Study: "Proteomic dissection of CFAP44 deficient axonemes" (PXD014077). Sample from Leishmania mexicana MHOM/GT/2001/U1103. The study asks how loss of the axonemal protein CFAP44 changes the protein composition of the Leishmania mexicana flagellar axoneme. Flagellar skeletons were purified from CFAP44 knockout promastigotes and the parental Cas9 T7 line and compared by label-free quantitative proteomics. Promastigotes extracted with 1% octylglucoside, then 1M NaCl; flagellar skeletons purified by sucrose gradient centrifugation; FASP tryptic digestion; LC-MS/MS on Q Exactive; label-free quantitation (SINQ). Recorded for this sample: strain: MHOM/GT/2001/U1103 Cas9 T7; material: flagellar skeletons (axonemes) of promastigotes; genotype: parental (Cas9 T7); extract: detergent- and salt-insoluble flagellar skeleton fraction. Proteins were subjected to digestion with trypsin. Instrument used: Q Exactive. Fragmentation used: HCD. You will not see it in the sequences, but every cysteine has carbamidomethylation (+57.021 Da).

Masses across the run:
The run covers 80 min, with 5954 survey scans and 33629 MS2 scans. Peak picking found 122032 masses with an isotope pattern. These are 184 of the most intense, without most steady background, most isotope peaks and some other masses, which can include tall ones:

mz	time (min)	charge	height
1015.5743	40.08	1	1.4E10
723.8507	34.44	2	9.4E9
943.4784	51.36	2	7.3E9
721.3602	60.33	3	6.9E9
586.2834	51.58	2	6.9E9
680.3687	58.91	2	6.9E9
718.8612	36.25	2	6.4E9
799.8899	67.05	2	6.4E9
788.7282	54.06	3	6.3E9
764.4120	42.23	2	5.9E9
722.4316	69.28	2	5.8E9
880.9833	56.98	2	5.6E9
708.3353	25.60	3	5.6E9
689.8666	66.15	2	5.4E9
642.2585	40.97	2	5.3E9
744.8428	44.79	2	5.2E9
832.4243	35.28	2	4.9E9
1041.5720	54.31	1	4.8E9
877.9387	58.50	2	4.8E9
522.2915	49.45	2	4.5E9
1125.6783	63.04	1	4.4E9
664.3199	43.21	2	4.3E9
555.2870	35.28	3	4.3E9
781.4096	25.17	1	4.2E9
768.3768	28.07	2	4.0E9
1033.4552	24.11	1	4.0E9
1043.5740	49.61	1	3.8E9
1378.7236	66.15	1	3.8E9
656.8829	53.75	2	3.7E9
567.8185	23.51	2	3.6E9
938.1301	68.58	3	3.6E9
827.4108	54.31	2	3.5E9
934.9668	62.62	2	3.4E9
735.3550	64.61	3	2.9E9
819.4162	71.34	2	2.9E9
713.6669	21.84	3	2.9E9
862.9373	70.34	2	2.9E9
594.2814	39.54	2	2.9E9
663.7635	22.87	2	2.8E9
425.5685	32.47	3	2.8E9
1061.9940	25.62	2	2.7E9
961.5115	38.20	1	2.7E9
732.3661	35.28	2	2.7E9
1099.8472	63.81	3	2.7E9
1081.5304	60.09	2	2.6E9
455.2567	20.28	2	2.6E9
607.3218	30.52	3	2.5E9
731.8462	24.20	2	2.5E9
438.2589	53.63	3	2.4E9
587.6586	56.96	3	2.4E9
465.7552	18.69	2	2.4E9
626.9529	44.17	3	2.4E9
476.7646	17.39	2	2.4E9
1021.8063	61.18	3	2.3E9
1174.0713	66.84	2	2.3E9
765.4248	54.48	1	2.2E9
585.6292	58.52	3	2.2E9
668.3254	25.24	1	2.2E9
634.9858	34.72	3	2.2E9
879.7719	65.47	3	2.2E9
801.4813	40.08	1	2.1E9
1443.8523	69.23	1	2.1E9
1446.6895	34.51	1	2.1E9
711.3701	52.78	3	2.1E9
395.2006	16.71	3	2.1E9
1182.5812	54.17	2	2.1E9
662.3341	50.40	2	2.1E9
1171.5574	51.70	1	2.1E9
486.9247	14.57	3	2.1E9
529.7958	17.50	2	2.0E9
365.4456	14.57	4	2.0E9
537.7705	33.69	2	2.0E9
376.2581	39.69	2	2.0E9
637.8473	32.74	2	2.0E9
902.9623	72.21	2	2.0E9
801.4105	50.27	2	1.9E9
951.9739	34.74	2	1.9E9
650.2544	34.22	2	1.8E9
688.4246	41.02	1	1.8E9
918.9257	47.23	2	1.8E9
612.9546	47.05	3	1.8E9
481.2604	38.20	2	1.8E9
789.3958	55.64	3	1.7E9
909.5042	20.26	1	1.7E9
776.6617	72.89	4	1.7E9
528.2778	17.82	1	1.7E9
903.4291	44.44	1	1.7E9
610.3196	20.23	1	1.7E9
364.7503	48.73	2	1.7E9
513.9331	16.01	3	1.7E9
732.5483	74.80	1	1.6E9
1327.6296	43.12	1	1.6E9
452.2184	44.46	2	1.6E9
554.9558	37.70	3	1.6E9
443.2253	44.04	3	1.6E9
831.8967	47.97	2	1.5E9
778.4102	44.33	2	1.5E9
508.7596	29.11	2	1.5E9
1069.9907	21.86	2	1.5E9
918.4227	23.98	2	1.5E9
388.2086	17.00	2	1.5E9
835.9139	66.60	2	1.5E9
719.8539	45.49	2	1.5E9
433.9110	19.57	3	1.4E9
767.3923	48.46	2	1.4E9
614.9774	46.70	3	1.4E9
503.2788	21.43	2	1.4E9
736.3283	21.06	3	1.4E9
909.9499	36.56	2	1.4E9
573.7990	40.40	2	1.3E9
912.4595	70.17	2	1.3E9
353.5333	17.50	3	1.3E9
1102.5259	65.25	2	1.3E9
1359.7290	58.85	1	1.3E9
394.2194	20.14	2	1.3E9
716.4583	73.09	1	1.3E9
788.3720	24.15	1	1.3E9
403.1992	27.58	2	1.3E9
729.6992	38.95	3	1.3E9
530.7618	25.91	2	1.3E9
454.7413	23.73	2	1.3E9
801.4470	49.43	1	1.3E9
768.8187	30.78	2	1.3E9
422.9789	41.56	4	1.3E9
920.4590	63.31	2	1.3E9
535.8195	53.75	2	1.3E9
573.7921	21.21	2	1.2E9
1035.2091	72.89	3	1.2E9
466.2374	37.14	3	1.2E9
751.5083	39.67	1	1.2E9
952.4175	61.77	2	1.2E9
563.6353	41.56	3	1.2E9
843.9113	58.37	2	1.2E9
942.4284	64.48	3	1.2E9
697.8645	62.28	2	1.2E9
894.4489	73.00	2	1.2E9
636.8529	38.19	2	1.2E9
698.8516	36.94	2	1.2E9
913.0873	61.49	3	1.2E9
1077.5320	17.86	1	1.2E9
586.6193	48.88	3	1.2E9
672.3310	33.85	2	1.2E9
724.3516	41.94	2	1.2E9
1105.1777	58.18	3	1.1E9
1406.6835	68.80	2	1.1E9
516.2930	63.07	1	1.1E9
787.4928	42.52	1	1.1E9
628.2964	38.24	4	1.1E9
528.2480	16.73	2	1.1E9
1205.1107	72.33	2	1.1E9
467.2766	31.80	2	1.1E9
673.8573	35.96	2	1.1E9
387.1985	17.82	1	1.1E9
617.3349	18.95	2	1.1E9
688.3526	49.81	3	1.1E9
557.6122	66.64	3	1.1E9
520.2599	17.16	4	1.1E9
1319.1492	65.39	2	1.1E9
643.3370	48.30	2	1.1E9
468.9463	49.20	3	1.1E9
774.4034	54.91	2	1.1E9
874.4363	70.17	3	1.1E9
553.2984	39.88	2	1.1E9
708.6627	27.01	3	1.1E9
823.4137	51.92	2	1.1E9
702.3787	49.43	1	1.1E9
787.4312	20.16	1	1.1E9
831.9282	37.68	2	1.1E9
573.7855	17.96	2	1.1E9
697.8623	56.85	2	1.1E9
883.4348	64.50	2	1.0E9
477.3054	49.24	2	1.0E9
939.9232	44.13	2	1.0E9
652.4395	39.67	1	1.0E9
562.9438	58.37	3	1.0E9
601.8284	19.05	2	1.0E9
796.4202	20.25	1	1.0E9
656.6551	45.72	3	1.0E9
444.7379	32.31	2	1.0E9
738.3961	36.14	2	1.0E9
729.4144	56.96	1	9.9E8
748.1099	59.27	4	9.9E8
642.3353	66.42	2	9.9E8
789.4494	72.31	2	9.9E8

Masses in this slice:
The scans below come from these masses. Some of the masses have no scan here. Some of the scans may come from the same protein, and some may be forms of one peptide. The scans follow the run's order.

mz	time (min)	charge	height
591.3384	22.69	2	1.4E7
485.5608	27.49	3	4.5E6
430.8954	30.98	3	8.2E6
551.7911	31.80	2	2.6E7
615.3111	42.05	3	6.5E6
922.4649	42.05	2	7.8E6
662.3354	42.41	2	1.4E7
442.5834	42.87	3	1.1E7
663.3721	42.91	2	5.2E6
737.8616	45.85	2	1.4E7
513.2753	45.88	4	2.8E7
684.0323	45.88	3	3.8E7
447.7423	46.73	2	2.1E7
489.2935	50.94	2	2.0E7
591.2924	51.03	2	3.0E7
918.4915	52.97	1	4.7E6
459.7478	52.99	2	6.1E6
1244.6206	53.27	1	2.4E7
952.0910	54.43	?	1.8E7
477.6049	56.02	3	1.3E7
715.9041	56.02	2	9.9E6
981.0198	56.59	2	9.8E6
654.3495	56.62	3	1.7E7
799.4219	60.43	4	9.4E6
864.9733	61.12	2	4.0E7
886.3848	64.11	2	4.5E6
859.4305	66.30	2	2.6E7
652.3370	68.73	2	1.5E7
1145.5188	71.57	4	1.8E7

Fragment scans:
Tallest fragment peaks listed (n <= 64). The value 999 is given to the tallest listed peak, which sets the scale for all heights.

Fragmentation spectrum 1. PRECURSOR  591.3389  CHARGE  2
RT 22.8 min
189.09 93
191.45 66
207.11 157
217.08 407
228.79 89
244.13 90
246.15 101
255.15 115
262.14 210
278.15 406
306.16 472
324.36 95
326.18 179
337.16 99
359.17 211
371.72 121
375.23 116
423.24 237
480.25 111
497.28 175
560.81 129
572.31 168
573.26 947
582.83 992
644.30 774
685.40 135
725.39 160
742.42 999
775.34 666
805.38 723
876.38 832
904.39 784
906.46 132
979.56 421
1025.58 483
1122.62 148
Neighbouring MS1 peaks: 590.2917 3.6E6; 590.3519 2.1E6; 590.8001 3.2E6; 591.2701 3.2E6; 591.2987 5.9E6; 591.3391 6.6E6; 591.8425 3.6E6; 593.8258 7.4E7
Sequences that fit: {"RTNTVLGPPAR": "firm, 99%"}
From: Dynein heavy chain (LMXM_33_3880, E9B5I1)
Peak assignments: y2 (246.15), b5-NH3(2+) (278.15), y3-NH3 (326.18), b7(2+) (371.72), y4-NH3 (423.24), y5-NH3 (480.25), y5 (497.28), b5 (572.31), precursor-NH3(2+) (582.83), b6 (685.40), b7-NH3 (725.39), b7 (742.42), y10 (1025.58)

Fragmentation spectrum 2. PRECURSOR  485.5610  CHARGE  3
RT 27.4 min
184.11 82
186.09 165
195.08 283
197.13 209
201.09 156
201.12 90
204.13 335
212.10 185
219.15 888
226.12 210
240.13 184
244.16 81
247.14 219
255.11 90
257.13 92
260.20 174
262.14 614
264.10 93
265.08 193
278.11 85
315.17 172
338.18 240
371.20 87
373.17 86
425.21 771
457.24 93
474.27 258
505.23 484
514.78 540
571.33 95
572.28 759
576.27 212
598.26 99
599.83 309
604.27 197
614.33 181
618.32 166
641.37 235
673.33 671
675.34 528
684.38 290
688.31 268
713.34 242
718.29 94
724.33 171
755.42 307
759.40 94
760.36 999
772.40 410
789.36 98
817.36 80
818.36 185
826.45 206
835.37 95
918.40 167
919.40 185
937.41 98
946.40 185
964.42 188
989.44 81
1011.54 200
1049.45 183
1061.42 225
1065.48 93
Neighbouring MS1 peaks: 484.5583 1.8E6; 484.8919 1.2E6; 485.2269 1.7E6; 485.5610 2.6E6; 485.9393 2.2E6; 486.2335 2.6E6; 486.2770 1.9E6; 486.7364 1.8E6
Sequences that fit: no confident match

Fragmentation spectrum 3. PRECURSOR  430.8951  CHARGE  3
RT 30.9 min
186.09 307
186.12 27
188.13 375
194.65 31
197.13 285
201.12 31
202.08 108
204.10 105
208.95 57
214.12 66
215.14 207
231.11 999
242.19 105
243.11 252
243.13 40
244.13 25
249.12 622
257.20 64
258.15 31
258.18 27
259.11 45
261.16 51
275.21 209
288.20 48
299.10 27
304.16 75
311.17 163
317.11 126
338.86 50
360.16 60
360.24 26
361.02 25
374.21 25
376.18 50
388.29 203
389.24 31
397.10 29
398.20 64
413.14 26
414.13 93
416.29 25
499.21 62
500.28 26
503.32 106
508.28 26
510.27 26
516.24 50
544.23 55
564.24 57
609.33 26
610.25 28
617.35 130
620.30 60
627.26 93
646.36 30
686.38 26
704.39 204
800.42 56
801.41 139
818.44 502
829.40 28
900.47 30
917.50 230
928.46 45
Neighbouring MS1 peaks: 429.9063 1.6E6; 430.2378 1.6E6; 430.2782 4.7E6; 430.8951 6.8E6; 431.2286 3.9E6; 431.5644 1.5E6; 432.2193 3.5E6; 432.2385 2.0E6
Sequences that fit: {"EFPVNSNDLKK": "firm, 99%"}
From: Dynein heavy chain (LMXM_33_3880, E9B5I1)
Peak assignments: y3(2+) (194.65), a2 (249.12), y2-H2O (257.20), y2-NH3 (258.18), b2-H2O (259.11), y2 (275.21), SND-H2O internal (299.10), PVN internal (311.17), SND internal (317.11), y9(3+) (338.86), y3 (388.29), PVNS internal (398.20), y4 (503.32), y6-H2O (686.38), y6 (704.39), y7-H2O (800.42), y7-NH3 (801.41), y7 (818.44), y8-NH3 (900.47), y8 (917.50)

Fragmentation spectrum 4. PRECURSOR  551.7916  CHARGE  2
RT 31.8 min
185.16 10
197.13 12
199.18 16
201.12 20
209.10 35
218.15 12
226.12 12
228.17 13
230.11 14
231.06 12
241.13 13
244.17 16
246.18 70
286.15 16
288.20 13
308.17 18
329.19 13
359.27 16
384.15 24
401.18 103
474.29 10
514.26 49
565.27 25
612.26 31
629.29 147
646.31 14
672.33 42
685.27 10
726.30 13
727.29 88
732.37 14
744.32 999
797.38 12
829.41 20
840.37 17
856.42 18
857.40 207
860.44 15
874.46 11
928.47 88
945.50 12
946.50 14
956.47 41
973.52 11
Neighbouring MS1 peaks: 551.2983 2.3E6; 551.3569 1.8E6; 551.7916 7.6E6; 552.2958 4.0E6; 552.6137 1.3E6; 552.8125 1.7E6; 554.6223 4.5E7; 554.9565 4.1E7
Sequences that fit: {"REDIDDIVK": "firm, 99%"}
From: Dynein heavy chain (LMXM_33_3880, E9B5I1)
Peak assignments: y2-H2O (228.17), DD internal (231.06), y2 (246.18), b2 (286.15), y3 (359.27), b3-NH3 (384.15), b3 (401.18), y4 (474.29), b4 (514.26), b5-NH3 (612.26), b5 (629.29), b6-H2O (726.30), b6-NH3 (727.29), b6 (744.32), a7 (829.41), b7-NH3 (840.37), b7 (857.40), a8 (928.47), b8 (956.47)

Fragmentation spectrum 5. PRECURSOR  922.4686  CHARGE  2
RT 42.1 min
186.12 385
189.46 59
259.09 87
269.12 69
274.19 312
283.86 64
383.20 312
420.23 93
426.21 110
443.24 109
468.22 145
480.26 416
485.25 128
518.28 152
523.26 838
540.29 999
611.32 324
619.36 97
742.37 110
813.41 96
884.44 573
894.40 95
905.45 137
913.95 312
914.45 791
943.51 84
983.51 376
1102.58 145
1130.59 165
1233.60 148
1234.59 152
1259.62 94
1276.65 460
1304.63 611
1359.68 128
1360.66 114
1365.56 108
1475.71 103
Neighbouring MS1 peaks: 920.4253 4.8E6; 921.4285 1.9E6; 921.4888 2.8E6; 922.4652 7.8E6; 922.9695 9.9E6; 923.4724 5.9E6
Sequences that fit: {"NVRDTQFVAAMAPPGGGR": "firm, 99%"}
From: Dynein heavy chain (LMXM_33_3880, E9B5I1)
Peak assignments: a2 (186.12), PGGG internal (269.12), y5-NH3 (426.21), y5 (443.24), b4-NH3 (468.22), b4 (485.25), y6-NH3 (523.26), y6 (540.29), y7 (611.32), y8 (742.37), y9 (813.41), y10 (884.44), precursor-NH3(2+) (913.95), y11 (983.51), b10 (1102.58), y12 (1130.59), b11 (1233.60), b11 M+1 (1234.59), a12 (1276.65), b12 (1304.63), y14 (1359.68)

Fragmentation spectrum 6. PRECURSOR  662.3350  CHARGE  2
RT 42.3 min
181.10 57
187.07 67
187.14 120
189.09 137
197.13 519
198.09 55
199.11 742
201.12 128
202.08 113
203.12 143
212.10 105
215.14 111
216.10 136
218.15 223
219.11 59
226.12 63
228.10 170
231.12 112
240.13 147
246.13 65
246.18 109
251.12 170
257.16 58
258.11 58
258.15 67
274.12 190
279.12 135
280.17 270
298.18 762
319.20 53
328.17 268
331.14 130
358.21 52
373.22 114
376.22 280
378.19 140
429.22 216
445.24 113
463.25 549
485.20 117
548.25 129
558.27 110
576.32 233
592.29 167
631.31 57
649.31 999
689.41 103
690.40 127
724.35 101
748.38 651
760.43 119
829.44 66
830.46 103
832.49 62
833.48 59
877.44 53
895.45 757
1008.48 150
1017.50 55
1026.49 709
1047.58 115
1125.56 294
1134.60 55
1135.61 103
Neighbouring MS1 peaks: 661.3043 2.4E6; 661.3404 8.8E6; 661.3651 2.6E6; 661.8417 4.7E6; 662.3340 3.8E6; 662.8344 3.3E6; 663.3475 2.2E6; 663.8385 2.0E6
Sequences that fit: {"TPVMFVGESGTAK": "firm, 99%"}
From: Dynein heavy chain (LMXM_33_3880, E9B5I1)
Peak assignments: b2-H2O (181.10), GE internal (187.07), PV internal (197.13), b2 (199.11), y2-NH3 (201.12), VM-CO internal (203.12), y2 (218.15), VM internal (231.12), MF-CO internal (251.12), MF internal (279.12), b3-H2O (280.17), b3 (298.18), y3 (319.20), PVM internal (328.17), y4-H2O (358.21), y4 (376.22), VMF internal (378.19), b4 (429.22), y5-H2O (445.24), y5 (463.25), b5-H2O (558.27), y6 (592.29), y7-H2O (631.31), y7 (649.31), y8 (748.38), y9-H2O (877.44), y9 (895.45), y10-H2O (1008.48), y10 (1026.49), y11 (1125.56)

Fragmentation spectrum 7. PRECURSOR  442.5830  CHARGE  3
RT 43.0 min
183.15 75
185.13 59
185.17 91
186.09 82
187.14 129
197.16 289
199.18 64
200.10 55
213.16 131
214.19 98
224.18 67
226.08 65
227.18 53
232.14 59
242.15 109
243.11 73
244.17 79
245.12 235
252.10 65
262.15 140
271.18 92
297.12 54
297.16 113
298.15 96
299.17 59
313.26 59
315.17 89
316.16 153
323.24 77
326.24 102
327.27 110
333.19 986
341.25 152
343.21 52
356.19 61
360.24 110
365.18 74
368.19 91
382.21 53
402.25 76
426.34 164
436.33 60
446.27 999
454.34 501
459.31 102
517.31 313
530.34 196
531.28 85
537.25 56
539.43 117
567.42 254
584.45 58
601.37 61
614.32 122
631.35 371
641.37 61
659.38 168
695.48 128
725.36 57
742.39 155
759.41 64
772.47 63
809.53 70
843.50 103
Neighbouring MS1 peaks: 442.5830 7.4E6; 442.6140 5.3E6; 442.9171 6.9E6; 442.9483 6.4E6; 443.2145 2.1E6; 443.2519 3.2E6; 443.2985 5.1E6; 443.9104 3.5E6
Sequences that fit: {"WPAQALEAVGRK": "good, 90%"}
From: Dynein heavy chain (LMXM_33_3880, E9B5I1)
Peak assignments: y3-NH3 (343.21), y3 (360.24), y4 (459.31), y5 (530.34), b5-NH3 (537.25), y6-H2O (641.37), y6 (659.38), y7 (772.47), y8 (843.50)
Probable co-eluting peptide: KIVILQNAIASR, 3+, precursor 442.61. Ions: y2 (262.15), y3 (333.19), b3 (341.25), y4 (446.27), b4 (454.34), y5 (517.31), b5 (567.42), y6 (631.35), b6 (695.48), y7 (759.41), b7 (809.53)

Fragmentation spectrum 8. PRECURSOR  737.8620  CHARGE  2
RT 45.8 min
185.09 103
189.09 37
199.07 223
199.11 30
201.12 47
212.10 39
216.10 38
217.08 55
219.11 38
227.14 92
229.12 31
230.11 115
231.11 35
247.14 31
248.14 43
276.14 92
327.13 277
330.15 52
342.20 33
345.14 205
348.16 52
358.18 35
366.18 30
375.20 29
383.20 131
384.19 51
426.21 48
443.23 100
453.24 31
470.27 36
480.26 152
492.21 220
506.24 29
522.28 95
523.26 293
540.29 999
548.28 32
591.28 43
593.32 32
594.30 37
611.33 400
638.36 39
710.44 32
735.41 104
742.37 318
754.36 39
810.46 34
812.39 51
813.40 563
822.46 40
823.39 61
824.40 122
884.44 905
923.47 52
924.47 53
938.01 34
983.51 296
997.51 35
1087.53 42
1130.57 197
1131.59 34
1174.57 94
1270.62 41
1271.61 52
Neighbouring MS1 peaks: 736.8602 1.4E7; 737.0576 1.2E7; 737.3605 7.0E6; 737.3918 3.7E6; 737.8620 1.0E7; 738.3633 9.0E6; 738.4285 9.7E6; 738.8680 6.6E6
Against scan 5, this peptide measures about 369.21 Da lighter. The peaks in common include that scan's y5, y6, y7, y8, y9, y10, y11 and y12.
Sequences that fit: {"DTQFVAAMAPPGGGR": "firm, 99%"}
From: Dynein heavy chain (LMXM_33_3880, E9B5I1)
Peak assignments: a2 (189.09), b2-H2O (199.07), PGG internal (212.10), b2 (217.08), TQ internal (230.11), FV internal (247.14), QF-CO internal (248.14), QF internal (276.14), b3-H2O (327.13), b3 (345.14), PPGGG internal (366.18), y5-NH3 (426.21), y5 (443.23), b4 (492.21), y6-NH3 (523.26), y6 (540.29), b5 (591.28), y7-NH3 (594.30), y7 (611.33), y8 (742.37), y9 (813.40), y10 (884.44), y11 (983.51), y12 (1130.57)

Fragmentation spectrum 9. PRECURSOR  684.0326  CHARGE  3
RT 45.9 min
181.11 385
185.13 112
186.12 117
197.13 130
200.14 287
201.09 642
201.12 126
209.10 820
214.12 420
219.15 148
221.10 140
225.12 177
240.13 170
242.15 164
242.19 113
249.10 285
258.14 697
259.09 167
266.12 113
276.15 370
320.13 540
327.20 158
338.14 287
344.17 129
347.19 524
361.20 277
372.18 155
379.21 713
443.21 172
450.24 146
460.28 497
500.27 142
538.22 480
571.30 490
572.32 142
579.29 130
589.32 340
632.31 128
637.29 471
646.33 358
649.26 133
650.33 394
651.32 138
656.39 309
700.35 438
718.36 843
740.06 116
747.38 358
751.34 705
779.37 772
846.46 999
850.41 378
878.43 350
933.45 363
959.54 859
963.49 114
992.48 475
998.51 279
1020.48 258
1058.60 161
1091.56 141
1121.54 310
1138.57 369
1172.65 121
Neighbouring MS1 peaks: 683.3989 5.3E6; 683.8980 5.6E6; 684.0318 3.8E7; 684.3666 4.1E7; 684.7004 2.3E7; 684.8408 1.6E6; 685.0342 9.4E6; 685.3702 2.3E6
Sequences that fit: {"LQHAEAEVNVLKEELAEK": "firm, 99%"}
From: Dynein heavy chain (LMXM_33_3880, E9B5I1)
Peak assignments: HA-CO internal (181.11), LA internal (185.13), VN-CO internal (186.12), AE internal (201.09), HA internal (209.10), VN internal (214.12), b2-NH3 (225.12), b2 (242.15), LK internal (242.19), y2-H2O (258.14), EE internal (259.09), QH internal (266.12), y2 (276.15), HAE-H2O internal (320.13), NVL internal (327.20), HAE internal (338.14), y3 (347.19), b3-H2O (361.20), EEL internal (372.18), b3 (379.21), EELA internal (443.21), b4 (450.24), y4 (460.28), LKEE internal (500.27), y5-H2O (571.30), b5 (579.29), y5 (589.32), b6-H2O (632.31), b6 (650.33), y6-H2O (700.35), y6 (718.36), b7 (779.37), y7 (846.46), b8 (878.43), y8 (959.54), b9 (992.48), y9 (1058.60), b10 (1091.56), y10 (1172.65)

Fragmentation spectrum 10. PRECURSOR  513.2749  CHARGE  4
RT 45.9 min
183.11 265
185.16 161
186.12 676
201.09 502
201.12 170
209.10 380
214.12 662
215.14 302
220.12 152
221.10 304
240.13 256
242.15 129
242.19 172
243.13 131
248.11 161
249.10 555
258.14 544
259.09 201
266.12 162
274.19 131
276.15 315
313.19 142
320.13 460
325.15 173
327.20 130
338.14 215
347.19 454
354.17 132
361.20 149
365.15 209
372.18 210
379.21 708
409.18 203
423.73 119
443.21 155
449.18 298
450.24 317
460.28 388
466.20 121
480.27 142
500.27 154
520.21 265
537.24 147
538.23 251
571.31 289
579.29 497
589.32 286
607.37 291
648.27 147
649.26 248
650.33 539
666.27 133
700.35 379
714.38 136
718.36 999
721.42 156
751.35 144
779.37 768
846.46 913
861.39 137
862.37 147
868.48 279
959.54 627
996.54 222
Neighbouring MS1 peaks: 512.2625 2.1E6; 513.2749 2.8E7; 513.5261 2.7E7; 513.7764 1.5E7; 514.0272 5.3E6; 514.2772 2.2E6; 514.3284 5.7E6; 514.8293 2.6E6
Same neutral mass as scan 9, in a different charge state and at about the same time. The peaks in common include that scan's b7, y2, y3, y4, y5, y6, y7 and y8.
Sequences that fit: {"LQHAEAEVNVLKEELAEK": "firm, 99%"}
From: Dynein heavy chain (LMXM_33_3880, E9B5I1)
Peak assignments: VN-CO internal (186.12), AE internal (201.09), HA internal (209.10), VN internal (214.12), EL-CO internal (215.14), b2 (242.15), LK internal (242.19), EL internal (243.13), y2-H2O (258.14), EE internal (259.09), QH internal (266.12), y2 (276.15), VNV internal (313.19), HAE-H2O internal (320.13), NVL internal (327.20), HAE internal (338.14), y3 (347.19), EEL-H2O internal (354.17), b3-H2O (361.20), EEL internal (372.18), b3 (379.21), HAEA internal (409.18), y7(2+) (423.73), EELA internal (443.21), b4 (450.24), y4 (460.28), QHAE internal (466.20), y8(2+) (480.27), LKEE internal (500.27), y5-H2O (571.31), b5 (579.29), y5 (589.32), b6 (650.33), y6-H2O (700.35), y6 (718.36), b7 (779.37), y7 (846.46), y8 (959.54)

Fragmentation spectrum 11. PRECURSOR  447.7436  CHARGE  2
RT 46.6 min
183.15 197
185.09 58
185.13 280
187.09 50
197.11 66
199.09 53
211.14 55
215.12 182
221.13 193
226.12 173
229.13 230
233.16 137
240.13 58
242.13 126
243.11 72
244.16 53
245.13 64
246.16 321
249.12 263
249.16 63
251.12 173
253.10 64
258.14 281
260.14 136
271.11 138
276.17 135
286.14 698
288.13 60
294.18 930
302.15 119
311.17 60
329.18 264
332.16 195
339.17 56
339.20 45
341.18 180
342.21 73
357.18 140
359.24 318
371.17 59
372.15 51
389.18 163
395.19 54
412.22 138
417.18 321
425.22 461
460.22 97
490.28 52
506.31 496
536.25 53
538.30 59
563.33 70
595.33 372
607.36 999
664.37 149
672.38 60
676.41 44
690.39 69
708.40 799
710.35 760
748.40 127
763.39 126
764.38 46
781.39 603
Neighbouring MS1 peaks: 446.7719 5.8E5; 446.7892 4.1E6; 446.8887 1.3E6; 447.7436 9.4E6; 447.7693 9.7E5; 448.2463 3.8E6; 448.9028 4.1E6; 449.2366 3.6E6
Sequences that fit: {"WTTFIAR": "firm, 99%"}
From: Dynein heavy chain (LMXM_33_3880, E9B5I1)
Peak assignments: y2-NH3 (229.13), y2 (246.16), a2 (260.14), b2 (288.13), y3-NH3 (342.21), y3 (359.24), b3-H2O (371.17), b3 (389.18), y4 (506.31), b4 (536.25), y5 (607.36), y6-H2O (690.39), y6 (708.40)

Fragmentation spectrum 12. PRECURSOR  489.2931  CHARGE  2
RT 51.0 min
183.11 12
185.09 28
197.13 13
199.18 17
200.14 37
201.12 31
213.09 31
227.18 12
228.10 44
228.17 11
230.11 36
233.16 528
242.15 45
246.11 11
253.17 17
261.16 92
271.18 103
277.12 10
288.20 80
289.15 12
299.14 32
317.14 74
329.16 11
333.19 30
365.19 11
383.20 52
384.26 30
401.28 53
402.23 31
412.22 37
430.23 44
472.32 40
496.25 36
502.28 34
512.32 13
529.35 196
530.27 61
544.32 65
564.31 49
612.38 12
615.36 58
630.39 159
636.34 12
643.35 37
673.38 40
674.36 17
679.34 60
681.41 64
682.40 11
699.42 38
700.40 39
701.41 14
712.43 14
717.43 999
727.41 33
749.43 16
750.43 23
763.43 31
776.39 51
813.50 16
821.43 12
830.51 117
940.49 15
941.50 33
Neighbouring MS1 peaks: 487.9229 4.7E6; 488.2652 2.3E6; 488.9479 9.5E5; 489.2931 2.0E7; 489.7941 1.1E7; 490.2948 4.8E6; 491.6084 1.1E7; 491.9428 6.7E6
Sequences that fit: {"FLSTGALLR": "firm, 99%"}
From: Dynein heavy chain (LMXM_33_3880, E9B5I1)
Peak assignments: LS-H2O internal (183.11), LL-CO internal (199.18), LS internal (201.12), LL internal (227.18), STG-H2O internal (228.10), TGA internal (230.11), a2 (233.16), GAL internal (242.15), STG internal (246.11), b2 (261.16), y2-NH3 (271.18), y2 (288.20), STGA internal (317.14), y3-NH3 (384.26), y3 (401.28), y4 (472.32), y5-NH3 (512.32), y5 (529.35), y6-H2O (612.38), y6 (630.39), y7-H2O (699.42), y7-NH3 (700.40), y7 (717.43), y8 (830.51)

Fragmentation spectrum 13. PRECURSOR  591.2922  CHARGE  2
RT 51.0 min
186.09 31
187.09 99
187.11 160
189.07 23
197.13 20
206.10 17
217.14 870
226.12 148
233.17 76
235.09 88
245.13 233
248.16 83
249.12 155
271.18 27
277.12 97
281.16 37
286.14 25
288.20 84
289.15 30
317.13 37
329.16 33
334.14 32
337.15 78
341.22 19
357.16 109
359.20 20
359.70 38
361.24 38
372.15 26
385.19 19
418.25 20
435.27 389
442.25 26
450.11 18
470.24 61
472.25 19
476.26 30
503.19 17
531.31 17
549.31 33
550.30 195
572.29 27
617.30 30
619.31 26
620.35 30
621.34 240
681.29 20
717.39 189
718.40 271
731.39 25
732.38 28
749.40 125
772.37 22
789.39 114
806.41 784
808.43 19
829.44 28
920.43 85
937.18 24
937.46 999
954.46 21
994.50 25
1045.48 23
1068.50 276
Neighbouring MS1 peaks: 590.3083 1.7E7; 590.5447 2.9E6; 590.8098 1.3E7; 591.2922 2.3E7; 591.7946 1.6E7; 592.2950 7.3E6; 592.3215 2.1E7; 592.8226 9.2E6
Sequences that fit: {"IMMGQADFIR": "firm, 99%"}
From: Dynein heavy chain (LMXM_33_3880, E9B5I1)
Peak assignments: GQ internal (186.09), MG internal (189.07), a2 (217.14), b2 (245.13), y2-NH3 (271.18), y2 (288.20), MGQ internal (317.13), ADF internal (334.14), GQAD internal (372.15), y3-NH3 (418.25), y3 (435.27), y4 (550.30), y5 (621.34), y6-H2O (731.39), y6-NH3 (732.38), y6 (749.40), y7-NH3 (789.39), y7 (806.41), y8-NH3 (920.43), y8 (937.46), y9 (1068.50)

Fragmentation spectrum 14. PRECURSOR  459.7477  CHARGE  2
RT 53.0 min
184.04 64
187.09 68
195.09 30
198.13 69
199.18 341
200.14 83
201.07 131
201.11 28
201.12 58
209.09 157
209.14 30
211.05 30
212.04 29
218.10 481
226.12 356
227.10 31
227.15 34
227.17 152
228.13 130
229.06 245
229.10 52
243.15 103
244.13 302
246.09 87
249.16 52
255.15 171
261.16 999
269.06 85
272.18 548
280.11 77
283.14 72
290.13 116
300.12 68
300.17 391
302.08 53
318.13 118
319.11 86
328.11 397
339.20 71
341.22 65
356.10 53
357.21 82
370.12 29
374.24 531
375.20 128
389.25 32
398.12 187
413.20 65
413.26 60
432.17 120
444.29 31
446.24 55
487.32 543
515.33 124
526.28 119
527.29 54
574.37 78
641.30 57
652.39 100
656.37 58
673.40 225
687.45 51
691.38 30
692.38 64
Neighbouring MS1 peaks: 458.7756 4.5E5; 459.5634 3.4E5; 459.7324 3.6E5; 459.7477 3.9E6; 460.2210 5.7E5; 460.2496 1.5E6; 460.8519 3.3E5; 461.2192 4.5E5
Sequences that fit: {"NMWLLNK": "good, 95%"}
From: Dynein heavy chain (LMXM_33_3880, E9B5I1)
Peak assignments: a2 (218.10), b2-NH3 (229.06), y2-H2O (243.15), y2-NH3 (244.13), b2 (246.09), y2 (261.16), LLN internal (341.22), y3-NH3 (357.21), y3 (374.24), WLL internal (413.26), b3 (432.17), y4 (487.32), y5-NH3 (656.37), y5 (673.40)

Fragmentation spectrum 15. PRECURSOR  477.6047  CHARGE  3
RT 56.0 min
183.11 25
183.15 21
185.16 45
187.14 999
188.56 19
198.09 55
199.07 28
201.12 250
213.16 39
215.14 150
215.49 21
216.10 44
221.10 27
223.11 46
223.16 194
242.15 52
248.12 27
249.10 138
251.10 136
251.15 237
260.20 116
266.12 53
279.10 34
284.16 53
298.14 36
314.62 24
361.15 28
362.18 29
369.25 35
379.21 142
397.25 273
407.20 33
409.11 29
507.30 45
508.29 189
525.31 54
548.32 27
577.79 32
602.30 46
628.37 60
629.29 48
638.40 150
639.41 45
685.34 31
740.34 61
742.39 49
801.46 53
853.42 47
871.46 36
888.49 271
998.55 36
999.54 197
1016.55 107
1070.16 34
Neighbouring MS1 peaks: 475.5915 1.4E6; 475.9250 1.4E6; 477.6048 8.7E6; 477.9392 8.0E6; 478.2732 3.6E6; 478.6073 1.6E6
Sequences that fit: {"TVTIQSYLQHLK": "firm, 99%"}
From: Dynein heavy chain (LMXM_33_3880, E9B5I1)
Peak assignments: b2-H2O (183.11), b2 (201.12), y2 (260.20), b3-H2O (284.16), LQH internal (379.21), y3 (397.25), y4-H2O (507.30), y4-NH3 (508.29), y4 (525.31), b10-NH3(2+) (577.79), y5 (638.40), y6 (801.46), y7-NH3 (871.46), y7 (888.49), y8-H2O (998.55), y8 (1016.55)

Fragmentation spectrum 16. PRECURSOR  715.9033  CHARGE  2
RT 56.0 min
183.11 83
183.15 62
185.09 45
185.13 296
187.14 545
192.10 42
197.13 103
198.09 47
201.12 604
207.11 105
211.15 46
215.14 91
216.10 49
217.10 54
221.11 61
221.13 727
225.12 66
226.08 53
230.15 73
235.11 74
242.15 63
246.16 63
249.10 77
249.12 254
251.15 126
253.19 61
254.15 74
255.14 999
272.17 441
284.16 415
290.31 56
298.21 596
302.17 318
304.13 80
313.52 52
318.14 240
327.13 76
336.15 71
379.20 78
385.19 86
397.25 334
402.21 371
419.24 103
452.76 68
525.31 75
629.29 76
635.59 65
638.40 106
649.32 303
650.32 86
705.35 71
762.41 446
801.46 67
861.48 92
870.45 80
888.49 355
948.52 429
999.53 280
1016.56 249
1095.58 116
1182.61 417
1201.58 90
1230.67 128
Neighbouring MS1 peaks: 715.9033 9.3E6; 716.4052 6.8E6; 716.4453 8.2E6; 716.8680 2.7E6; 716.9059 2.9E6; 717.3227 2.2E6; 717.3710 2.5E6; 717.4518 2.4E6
The same neutral mass as scan 15, in a different charge state and at about the same time. Recurring here: that scan's b2, y3, y4, y5, y6, y7 and y8.
Sequences that fit: {"TVTIQSYLQHLK": "firm, 99%"}
From: Dynein heavy chain (LMXM_33_3880, E9B5I1)
Peak assignments: b2-H2O (183.11), b2 (201.12), b3-H2O (284.16), b3 (302.17), y3 (397.25), y4 (525.31), y5 (638.40), y6 (801.46), y7 (888.49), y8-NH3 (999.53), y8 (1016.56), y10 (1230.67)

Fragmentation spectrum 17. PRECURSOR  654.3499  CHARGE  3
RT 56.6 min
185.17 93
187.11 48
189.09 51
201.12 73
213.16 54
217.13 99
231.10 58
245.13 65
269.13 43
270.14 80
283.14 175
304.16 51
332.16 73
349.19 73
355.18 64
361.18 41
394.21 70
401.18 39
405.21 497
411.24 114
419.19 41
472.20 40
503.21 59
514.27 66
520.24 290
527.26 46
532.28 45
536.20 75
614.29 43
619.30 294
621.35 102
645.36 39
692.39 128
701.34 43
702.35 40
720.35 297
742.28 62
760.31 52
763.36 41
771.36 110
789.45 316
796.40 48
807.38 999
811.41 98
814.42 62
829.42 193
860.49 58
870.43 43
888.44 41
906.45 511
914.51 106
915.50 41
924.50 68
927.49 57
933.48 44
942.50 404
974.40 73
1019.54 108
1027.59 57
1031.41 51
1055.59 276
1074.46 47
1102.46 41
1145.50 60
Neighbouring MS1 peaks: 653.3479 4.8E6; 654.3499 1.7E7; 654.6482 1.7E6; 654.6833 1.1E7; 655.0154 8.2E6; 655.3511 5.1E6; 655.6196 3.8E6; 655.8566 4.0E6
Sequences that fit: {"KPGQPFSSLLVSTVDTER": "firm, 99%"}
From: Dynein heavy chain (LMXM_33_3880, E9B5I1)
Peak assignments: LV-CO internal (185.17), VS internal (187.11), ST internal (189.09), SL internal (201.12), LV internal (213.16), PF-CO internal (217.13), TE internal (231.10), PF internal (245.13), PGQ internal (283.14), y2 (304.16), PFS internal (332.16), b4-NH3 (394.21), y3 (405.21), b4 (411.24), PFSS internal (419.19), y4-NH3 (503.21), y4 (520.24), PGQPF internal (527.26), PFSSL internal (532.28), PGQPFS internal (614.29), y5 (619.30), PFSSLL internal (645.36), y6 (720.35), y7 (807.38), b8-H2O (811.41), b8 (829.42), y8-H2O (888.44), y8 (906.45), a9 (914.51), b9-H2O (924.50), b9 (942.50), y9 (1019.54), a10 (1027.59), b10 (1055.59)

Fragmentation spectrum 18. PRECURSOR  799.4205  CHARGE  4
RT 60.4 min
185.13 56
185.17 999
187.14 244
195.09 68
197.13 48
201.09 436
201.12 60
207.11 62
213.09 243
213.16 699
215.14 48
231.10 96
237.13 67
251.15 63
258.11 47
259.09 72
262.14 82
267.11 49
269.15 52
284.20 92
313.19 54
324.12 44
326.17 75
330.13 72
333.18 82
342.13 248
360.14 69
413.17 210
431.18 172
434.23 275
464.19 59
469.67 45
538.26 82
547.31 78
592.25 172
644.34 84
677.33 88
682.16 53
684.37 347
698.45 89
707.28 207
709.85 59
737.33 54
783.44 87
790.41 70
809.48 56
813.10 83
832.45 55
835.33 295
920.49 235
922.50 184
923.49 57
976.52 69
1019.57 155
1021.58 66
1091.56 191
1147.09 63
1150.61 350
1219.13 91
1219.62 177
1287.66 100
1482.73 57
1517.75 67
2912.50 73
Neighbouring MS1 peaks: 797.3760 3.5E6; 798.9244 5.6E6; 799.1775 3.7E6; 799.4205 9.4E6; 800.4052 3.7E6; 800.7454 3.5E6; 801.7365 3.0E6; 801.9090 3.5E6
Sequences that fit: {"VLAEETLPDELRTPIVEHMVHVHLTADK with an M+2 precursor": "good, 90%"}
From: Dynein heavy chain (LMXM_33_3880, E9B5I1)
Peak assignments: LA internal (185.13), a2 (185.17), TL-CO internal (187.14), TL-H2O internal (197.13), AE internal (201.09), PD internal (213.09), b2 (213.16), TL internal (215.14), ET internal (231.10), VH internal (237.13), HL internal (251.15), EE internal (259.09), y2 (262.14), EH internal (267.11), b3 (284.20), PDE-H2O internal (324.12), LPD internal (326.17), AEE internal (330.13), y3 (333.18), PDE internal (342.13), EET internal (360.14), AEET internal (431.18), y4 (434.23), y5 (547.31), y11(2+) (644.34), y6 (684.37), y7 (783.44), y21(3+) (813.10), y8 (920.49), y9 (1019.57), y10 (1150.61), y21(2+) (1219.13), y11 (1287.66)

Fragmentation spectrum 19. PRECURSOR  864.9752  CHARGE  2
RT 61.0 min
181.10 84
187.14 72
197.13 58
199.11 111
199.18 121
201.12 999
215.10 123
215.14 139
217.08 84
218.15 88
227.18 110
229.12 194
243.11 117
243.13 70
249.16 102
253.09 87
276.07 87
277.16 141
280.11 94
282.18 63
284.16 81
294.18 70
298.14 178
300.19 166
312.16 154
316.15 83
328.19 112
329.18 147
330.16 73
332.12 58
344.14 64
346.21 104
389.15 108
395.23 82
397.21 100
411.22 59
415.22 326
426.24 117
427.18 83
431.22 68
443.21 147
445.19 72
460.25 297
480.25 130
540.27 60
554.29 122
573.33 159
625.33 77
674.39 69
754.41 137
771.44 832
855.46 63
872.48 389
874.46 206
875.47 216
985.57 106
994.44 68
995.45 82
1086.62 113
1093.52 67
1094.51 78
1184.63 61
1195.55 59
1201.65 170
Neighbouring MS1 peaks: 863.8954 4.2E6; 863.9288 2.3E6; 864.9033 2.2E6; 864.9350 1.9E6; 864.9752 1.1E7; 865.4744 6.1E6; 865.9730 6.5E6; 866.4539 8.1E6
Sequences that fit: {"SLVDIDTLTPTLNQAK": "firm, 99%"}
From: Dynein heavy chain (LMXM_33_3880, E9B5I1)
Peak assignments: TP-H2O internal (181.10), TL-CO internal (187.14), TL-H2O internal (197.13), TP internal (199.11), b2 (201.12), VD internal (215.10), TL internal (215.14), DT internal (217.08), y2 (218.15), DI internal (229.12), NQ internal (243.11), b3-H2O (282.18), b3 (300.19), IDT-H2O internal (312.16), LVD internal (328.19), y3-NH3 (329.18), IDT internal (330.16), DID internal (344.14), y3 (346.21), b4-H2O (397.21), b4 (415.22), DTLT internal (431.22), VDID internal (443.21), DIDT internal (445.19), y4 (460.25), PTLNQ internal (554.29), y5 (573.33), b6-H2O (625.33), y7-NH3 (754.41), y7 (771.44), y8-NH3 (855.46), y8 (872.48), y9 (985.57), y10 (1086.62), y11 (1201.65)

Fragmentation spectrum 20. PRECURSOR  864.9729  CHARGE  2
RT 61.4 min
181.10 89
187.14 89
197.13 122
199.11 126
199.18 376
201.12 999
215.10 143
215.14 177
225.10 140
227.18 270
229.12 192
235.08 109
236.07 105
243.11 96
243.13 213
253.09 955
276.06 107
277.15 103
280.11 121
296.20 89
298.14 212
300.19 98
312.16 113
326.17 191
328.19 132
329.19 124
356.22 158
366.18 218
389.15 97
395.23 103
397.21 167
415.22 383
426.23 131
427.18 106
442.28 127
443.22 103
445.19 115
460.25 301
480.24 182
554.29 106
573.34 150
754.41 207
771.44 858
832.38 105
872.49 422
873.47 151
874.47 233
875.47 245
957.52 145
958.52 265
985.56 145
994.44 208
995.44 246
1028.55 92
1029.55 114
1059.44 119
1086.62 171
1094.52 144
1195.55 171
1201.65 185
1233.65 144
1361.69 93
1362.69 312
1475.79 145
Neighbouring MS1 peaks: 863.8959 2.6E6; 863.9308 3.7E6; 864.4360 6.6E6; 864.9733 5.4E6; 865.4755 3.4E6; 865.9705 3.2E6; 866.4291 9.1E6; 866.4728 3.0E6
The same precursor as scan 19 and at about the same time. Recurring here: scan 19's b4, y4, y5, y7, y8, y9, y10 and y11.
Sequences that fit: {"SLVDIDTLTPTLNQAK": "firm, 99%"}
From: Dynein heavy chain (LMXM_33_3880, E9B5I1)
Peak assignments: b2 (201.12), b3 (300.19), LVD internal (328.19), y3-NH3 (329.19), b4-H2O (397.21), b4 (415.22), PTLN internal (426.23), y4-NH3 (443.22), DIDT internal (445.19), y4 (460.25), PTLNQ internal (554.29), y5 (573.34), y7-NH3 (754.41), y7 (771.44), y8 (872.49), b9 (958.52), y9 (985.56), y10 (1086.62), y11 (1201.65)
Probable co-eluting peptide: DHIEGFAPEVAWVTR, 2+, precursor 863.93. Ions: b2 (253.09), b3 (366.18), y8 (957.52), y9 (1028.55), y12 (1361.69)

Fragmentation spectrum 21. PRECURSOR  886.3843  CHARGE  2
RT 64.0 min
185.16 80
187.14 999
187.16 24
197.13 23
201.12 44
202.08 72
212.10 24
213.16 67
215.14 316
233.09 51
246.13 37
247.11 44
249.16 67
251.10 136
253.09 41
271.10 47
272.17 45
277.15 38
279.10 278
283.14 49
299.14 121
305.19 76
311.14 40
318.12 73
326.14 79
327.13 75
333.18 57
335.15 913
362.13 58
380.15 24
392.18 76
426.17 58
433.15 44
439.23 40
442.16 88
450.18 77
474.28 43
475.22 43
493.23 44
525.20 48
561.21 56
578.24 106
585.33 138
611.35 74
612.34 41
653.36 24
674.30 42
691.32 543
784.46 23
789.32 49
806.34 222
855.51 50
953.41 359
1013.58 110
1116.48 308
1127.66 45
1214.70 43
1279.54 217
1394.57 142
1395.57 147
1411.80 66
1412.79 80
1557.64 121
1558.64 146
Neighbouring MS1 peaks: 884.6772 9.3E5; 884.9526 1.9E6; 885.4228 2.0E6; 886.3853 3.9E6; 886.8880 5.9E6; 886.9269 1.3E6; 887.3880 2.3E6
Sequences that fit: {"TLYDYYFDLQDCR": "firm, 99%"}
From: Dynein heavy chain (LMXM_33_3880, E9B5I1)
Peak assignments: a2 (187.14), b2-H2O (197.13), b2 (215.14), LY-CO internal (249.16), YD-CO internal (251.10), LY internal (277.15), YD internal (279.10), YF-CO internal (283.14), YY-CO internal (299.14), YF internal (311.14), y2-NH3 (318.12), YY internal (327.13), y2 (335.15), LYD internal (392.18), YFD internal (426.17), y3-NH3 (433.15), YDY internal (442.16), y3 (450.18), b4-H2O (475.22), b4 (493.23), y4-NH3 (561.21), y4 (578.24), y5 (691.32), y6-NH3 (789.32), y6 (806.34), y7 (953.41), y8 (1116.48), y9 (1279.54), y10 (1394.57), y10 M+1 (1395.57), y11 (1557.64), y11 M+1 (1558.64)

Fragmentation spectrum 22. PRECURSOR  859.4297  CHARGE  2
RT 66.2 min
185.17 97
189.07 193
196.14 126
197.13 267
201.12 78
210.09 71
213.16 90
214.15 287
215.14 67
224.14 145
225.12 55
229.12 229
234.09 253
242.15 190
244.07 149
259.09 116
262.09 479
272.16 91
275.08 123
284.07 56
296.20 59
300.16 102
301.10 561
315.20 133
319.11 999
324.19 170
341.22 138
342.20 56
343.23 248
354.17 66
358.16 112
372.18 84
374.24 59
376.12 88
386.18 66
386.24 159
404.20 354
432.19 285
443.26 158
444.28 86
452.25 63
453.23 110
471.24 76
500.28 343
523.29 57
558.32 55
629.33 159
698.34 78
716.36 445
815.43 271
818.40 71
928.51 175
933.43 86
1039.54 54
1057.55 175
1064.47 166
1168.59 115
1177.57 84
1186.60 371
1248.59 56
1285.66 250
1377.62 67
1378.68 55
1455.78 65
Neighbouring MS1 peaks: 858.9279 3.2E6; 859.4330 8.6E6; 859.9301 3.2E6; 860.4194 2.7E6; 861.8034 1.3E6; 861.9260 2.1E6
Sequences that fit: {"QLVEAIMDEMNTPVK": "firm, 99%"}
From: Dynein heavy chain (LMXM_33_3880, E9B5I1)
Peak assignments: a2 (214.15), b2-H2O (224.14), b2-NH3 (225.12), b2 (242.15), VEA internal (300.16), b3-NH3 (324.19), b3 (341.22), LVE internal (342.20), y3 (343.23), MDE internal (376.12), y4 (444.28), b4-H2O (452.25), b4-NH3 (453.23), b5-H2O (523.29), y5 (558.32), y7 (818.40), y8 (933.43), y9 (1064.47), y10 (1177.57), y11 (1248.59), y12 (1377.62)

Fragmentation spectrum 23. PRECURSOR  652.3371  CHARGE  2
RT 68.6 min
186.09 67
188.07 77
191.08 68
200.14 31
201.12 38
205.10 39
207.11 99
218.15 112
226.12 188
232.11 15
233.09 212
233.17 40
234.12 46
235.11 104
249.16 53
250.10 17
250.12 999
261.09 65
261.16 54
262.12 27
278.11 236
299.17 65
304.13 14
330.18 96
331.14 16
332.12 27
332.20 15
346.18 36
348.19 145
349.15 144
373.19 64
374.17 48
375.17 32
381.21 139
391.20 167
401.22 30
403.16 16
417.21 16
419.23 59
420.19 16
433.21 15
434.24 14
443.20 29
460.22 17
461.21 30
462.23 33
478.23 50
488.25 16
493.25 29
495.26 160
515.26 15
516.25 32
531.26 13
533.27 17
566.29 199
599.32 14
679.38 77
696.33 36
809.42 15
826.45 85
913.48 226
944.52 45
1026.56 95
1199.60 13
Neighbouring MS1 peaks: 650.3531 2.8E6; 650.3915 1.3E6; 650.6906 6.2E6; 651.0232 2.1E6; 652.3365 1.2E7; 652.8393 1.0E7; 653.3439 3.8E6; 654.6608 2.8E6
Sequences that fit: {"NYLSFLANYAK": "firm, 99%"}
From: Dynein heavy chain (LMXM_33_3880, E9B5I1)
Peak assignments: AN internal (186.09), y2-H2O (200.14), y2-NH3 (201.12), SF-CO internal (207.11), y2 (218.15), FL-CO internal (233.17), SF internal (235.11), a2 (250.12), b2-NH3 (261.09), FL internal (261.16), b2 (278.11), LAN internal (299.17), LSF-H2O internal (330.18), FLA internal (332.20), LSF internal (348.19), ANY internal (349.15), b3-H2O (373.19), b3-NH3 (374.17), y3 (381.21), b3 (391.20), SFLA internal (419.23), ANYA internal (420.19), b4-H2O (460.22), b4-NH3 (461.21), LANY internal (462.23), b4 (478.23), y4 (495.26), y5 (566.29), y6 (679.38), b7 (809.42), y7 (826.45), y8 (913.48), y9 (1026.56)

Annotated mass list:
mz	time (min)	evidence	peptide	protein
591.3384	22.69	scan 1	RTNTVLGPPAR	Dynein heavy chain (E9B5I1)
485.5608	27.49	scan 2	unknown	-
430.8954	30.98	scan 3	EFPVNSNDLKK	Dynein heavy chain (E9B5I1)
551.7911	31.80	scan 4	REDIDDIVK	Dynein heavy chain (E9B5I1)
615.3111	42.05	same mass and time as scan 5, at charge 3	NVRDTQFVAAMAPPGGGR	Dynein heavy chain (E9B5I1)
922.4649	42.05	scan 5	NVRDTQFVAAMAPPGGGR	Dynein heavy chain (E9B5I1)
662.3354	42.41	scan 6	TPVMFVGESGTAK	Dynein heavy chain (E9B5I1)
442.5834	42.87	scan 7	WPAQALEAVGRK	Dynein heavy chain (E9B5I1)
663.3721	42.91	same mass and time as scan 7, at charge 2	WPAQALEAVGRK	Dynein heavy chain (E9B5I1)
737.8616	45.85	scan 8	DTQFVAAMAPPGGGR	Dynein heavy chain (E9B5I1)
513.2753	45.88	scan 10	LQHAEAEVNVLKEELAEK	Dynein heavy chain (E9B5I1)
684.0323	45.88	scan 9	LQHAEAEVNVLKEELAEK	Dynein heavy chain (E9B5I1)
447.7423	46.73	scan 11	WTTFIAR	Dynein heavy chain (E9B5I1)
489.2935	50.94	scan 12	FLSTGALLR	Dynein heavy chain (E9B5I1)
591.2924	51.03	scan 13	IMMGQADFIR	Dynein heavy chain (E9B5I1)
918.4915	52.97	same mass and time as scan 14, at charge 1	NMWLLNK	Dynein heavy chain (E9B5I1)
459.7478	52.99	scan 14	NMWLLNK	Dynein heavy chain (E9B5I1)
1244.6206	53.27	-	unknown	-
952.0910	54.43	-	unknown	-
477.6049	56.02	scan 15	TVTIQSYLQHLK	Dynein heavy chain (E9B5I1)
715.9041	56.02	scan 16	TVTIQSYLQHLK	Dynein heavy chain (E9B5I1)
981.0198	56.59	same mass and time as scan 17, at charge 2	KPGQPFSSLLVSTVDTER	Dynein heavy chain (E9B5I1)
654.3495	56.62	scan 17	KPGQPFSSLLVSTVDTER	Dynein heavy chain (E9B5I1)
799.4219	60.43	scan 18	VLAEETLPDELRTPIVEHMVHVHLTADK with an M+2 precursor	Dynein heavy chain (E9B5I1)
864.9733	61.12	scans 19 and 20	SLVDIDTLTPTLNQAK	Dynein heavy chain (E9B5I1)
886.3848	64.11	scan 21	TLYDYYFDLQDCR	Dynein heavy chain (E9B5I1)
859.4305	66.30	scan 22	QLVEAIMDEMNTPVK	Dynein heavy chain (E9B5I1)
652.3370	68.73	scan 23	NYLSFLANYAK	Dynein heavy chain (E9B5I1)
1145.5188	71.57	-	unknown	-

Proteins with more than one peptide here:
- Scans 1, 3, 4, 5, 6, 7, 8, 9, 10, 11, 12, 13, 14, 15, 16, 17, 18, 19, 20, 21, 22 and 23: 19 peptides of Dynein heavy chain (LMXM_33_3880, E9B5I1). These scans cover residues 2510-2522, 2536-2560, 2566-2590, 2639-2649, 2695-2712, 2807-2815, 2894-2908, 3053-3059, 3099-3138, 3157-3167, 3173-3181, 3190-3207, 3321-3346 and 3356-3366 of its 4644 residues.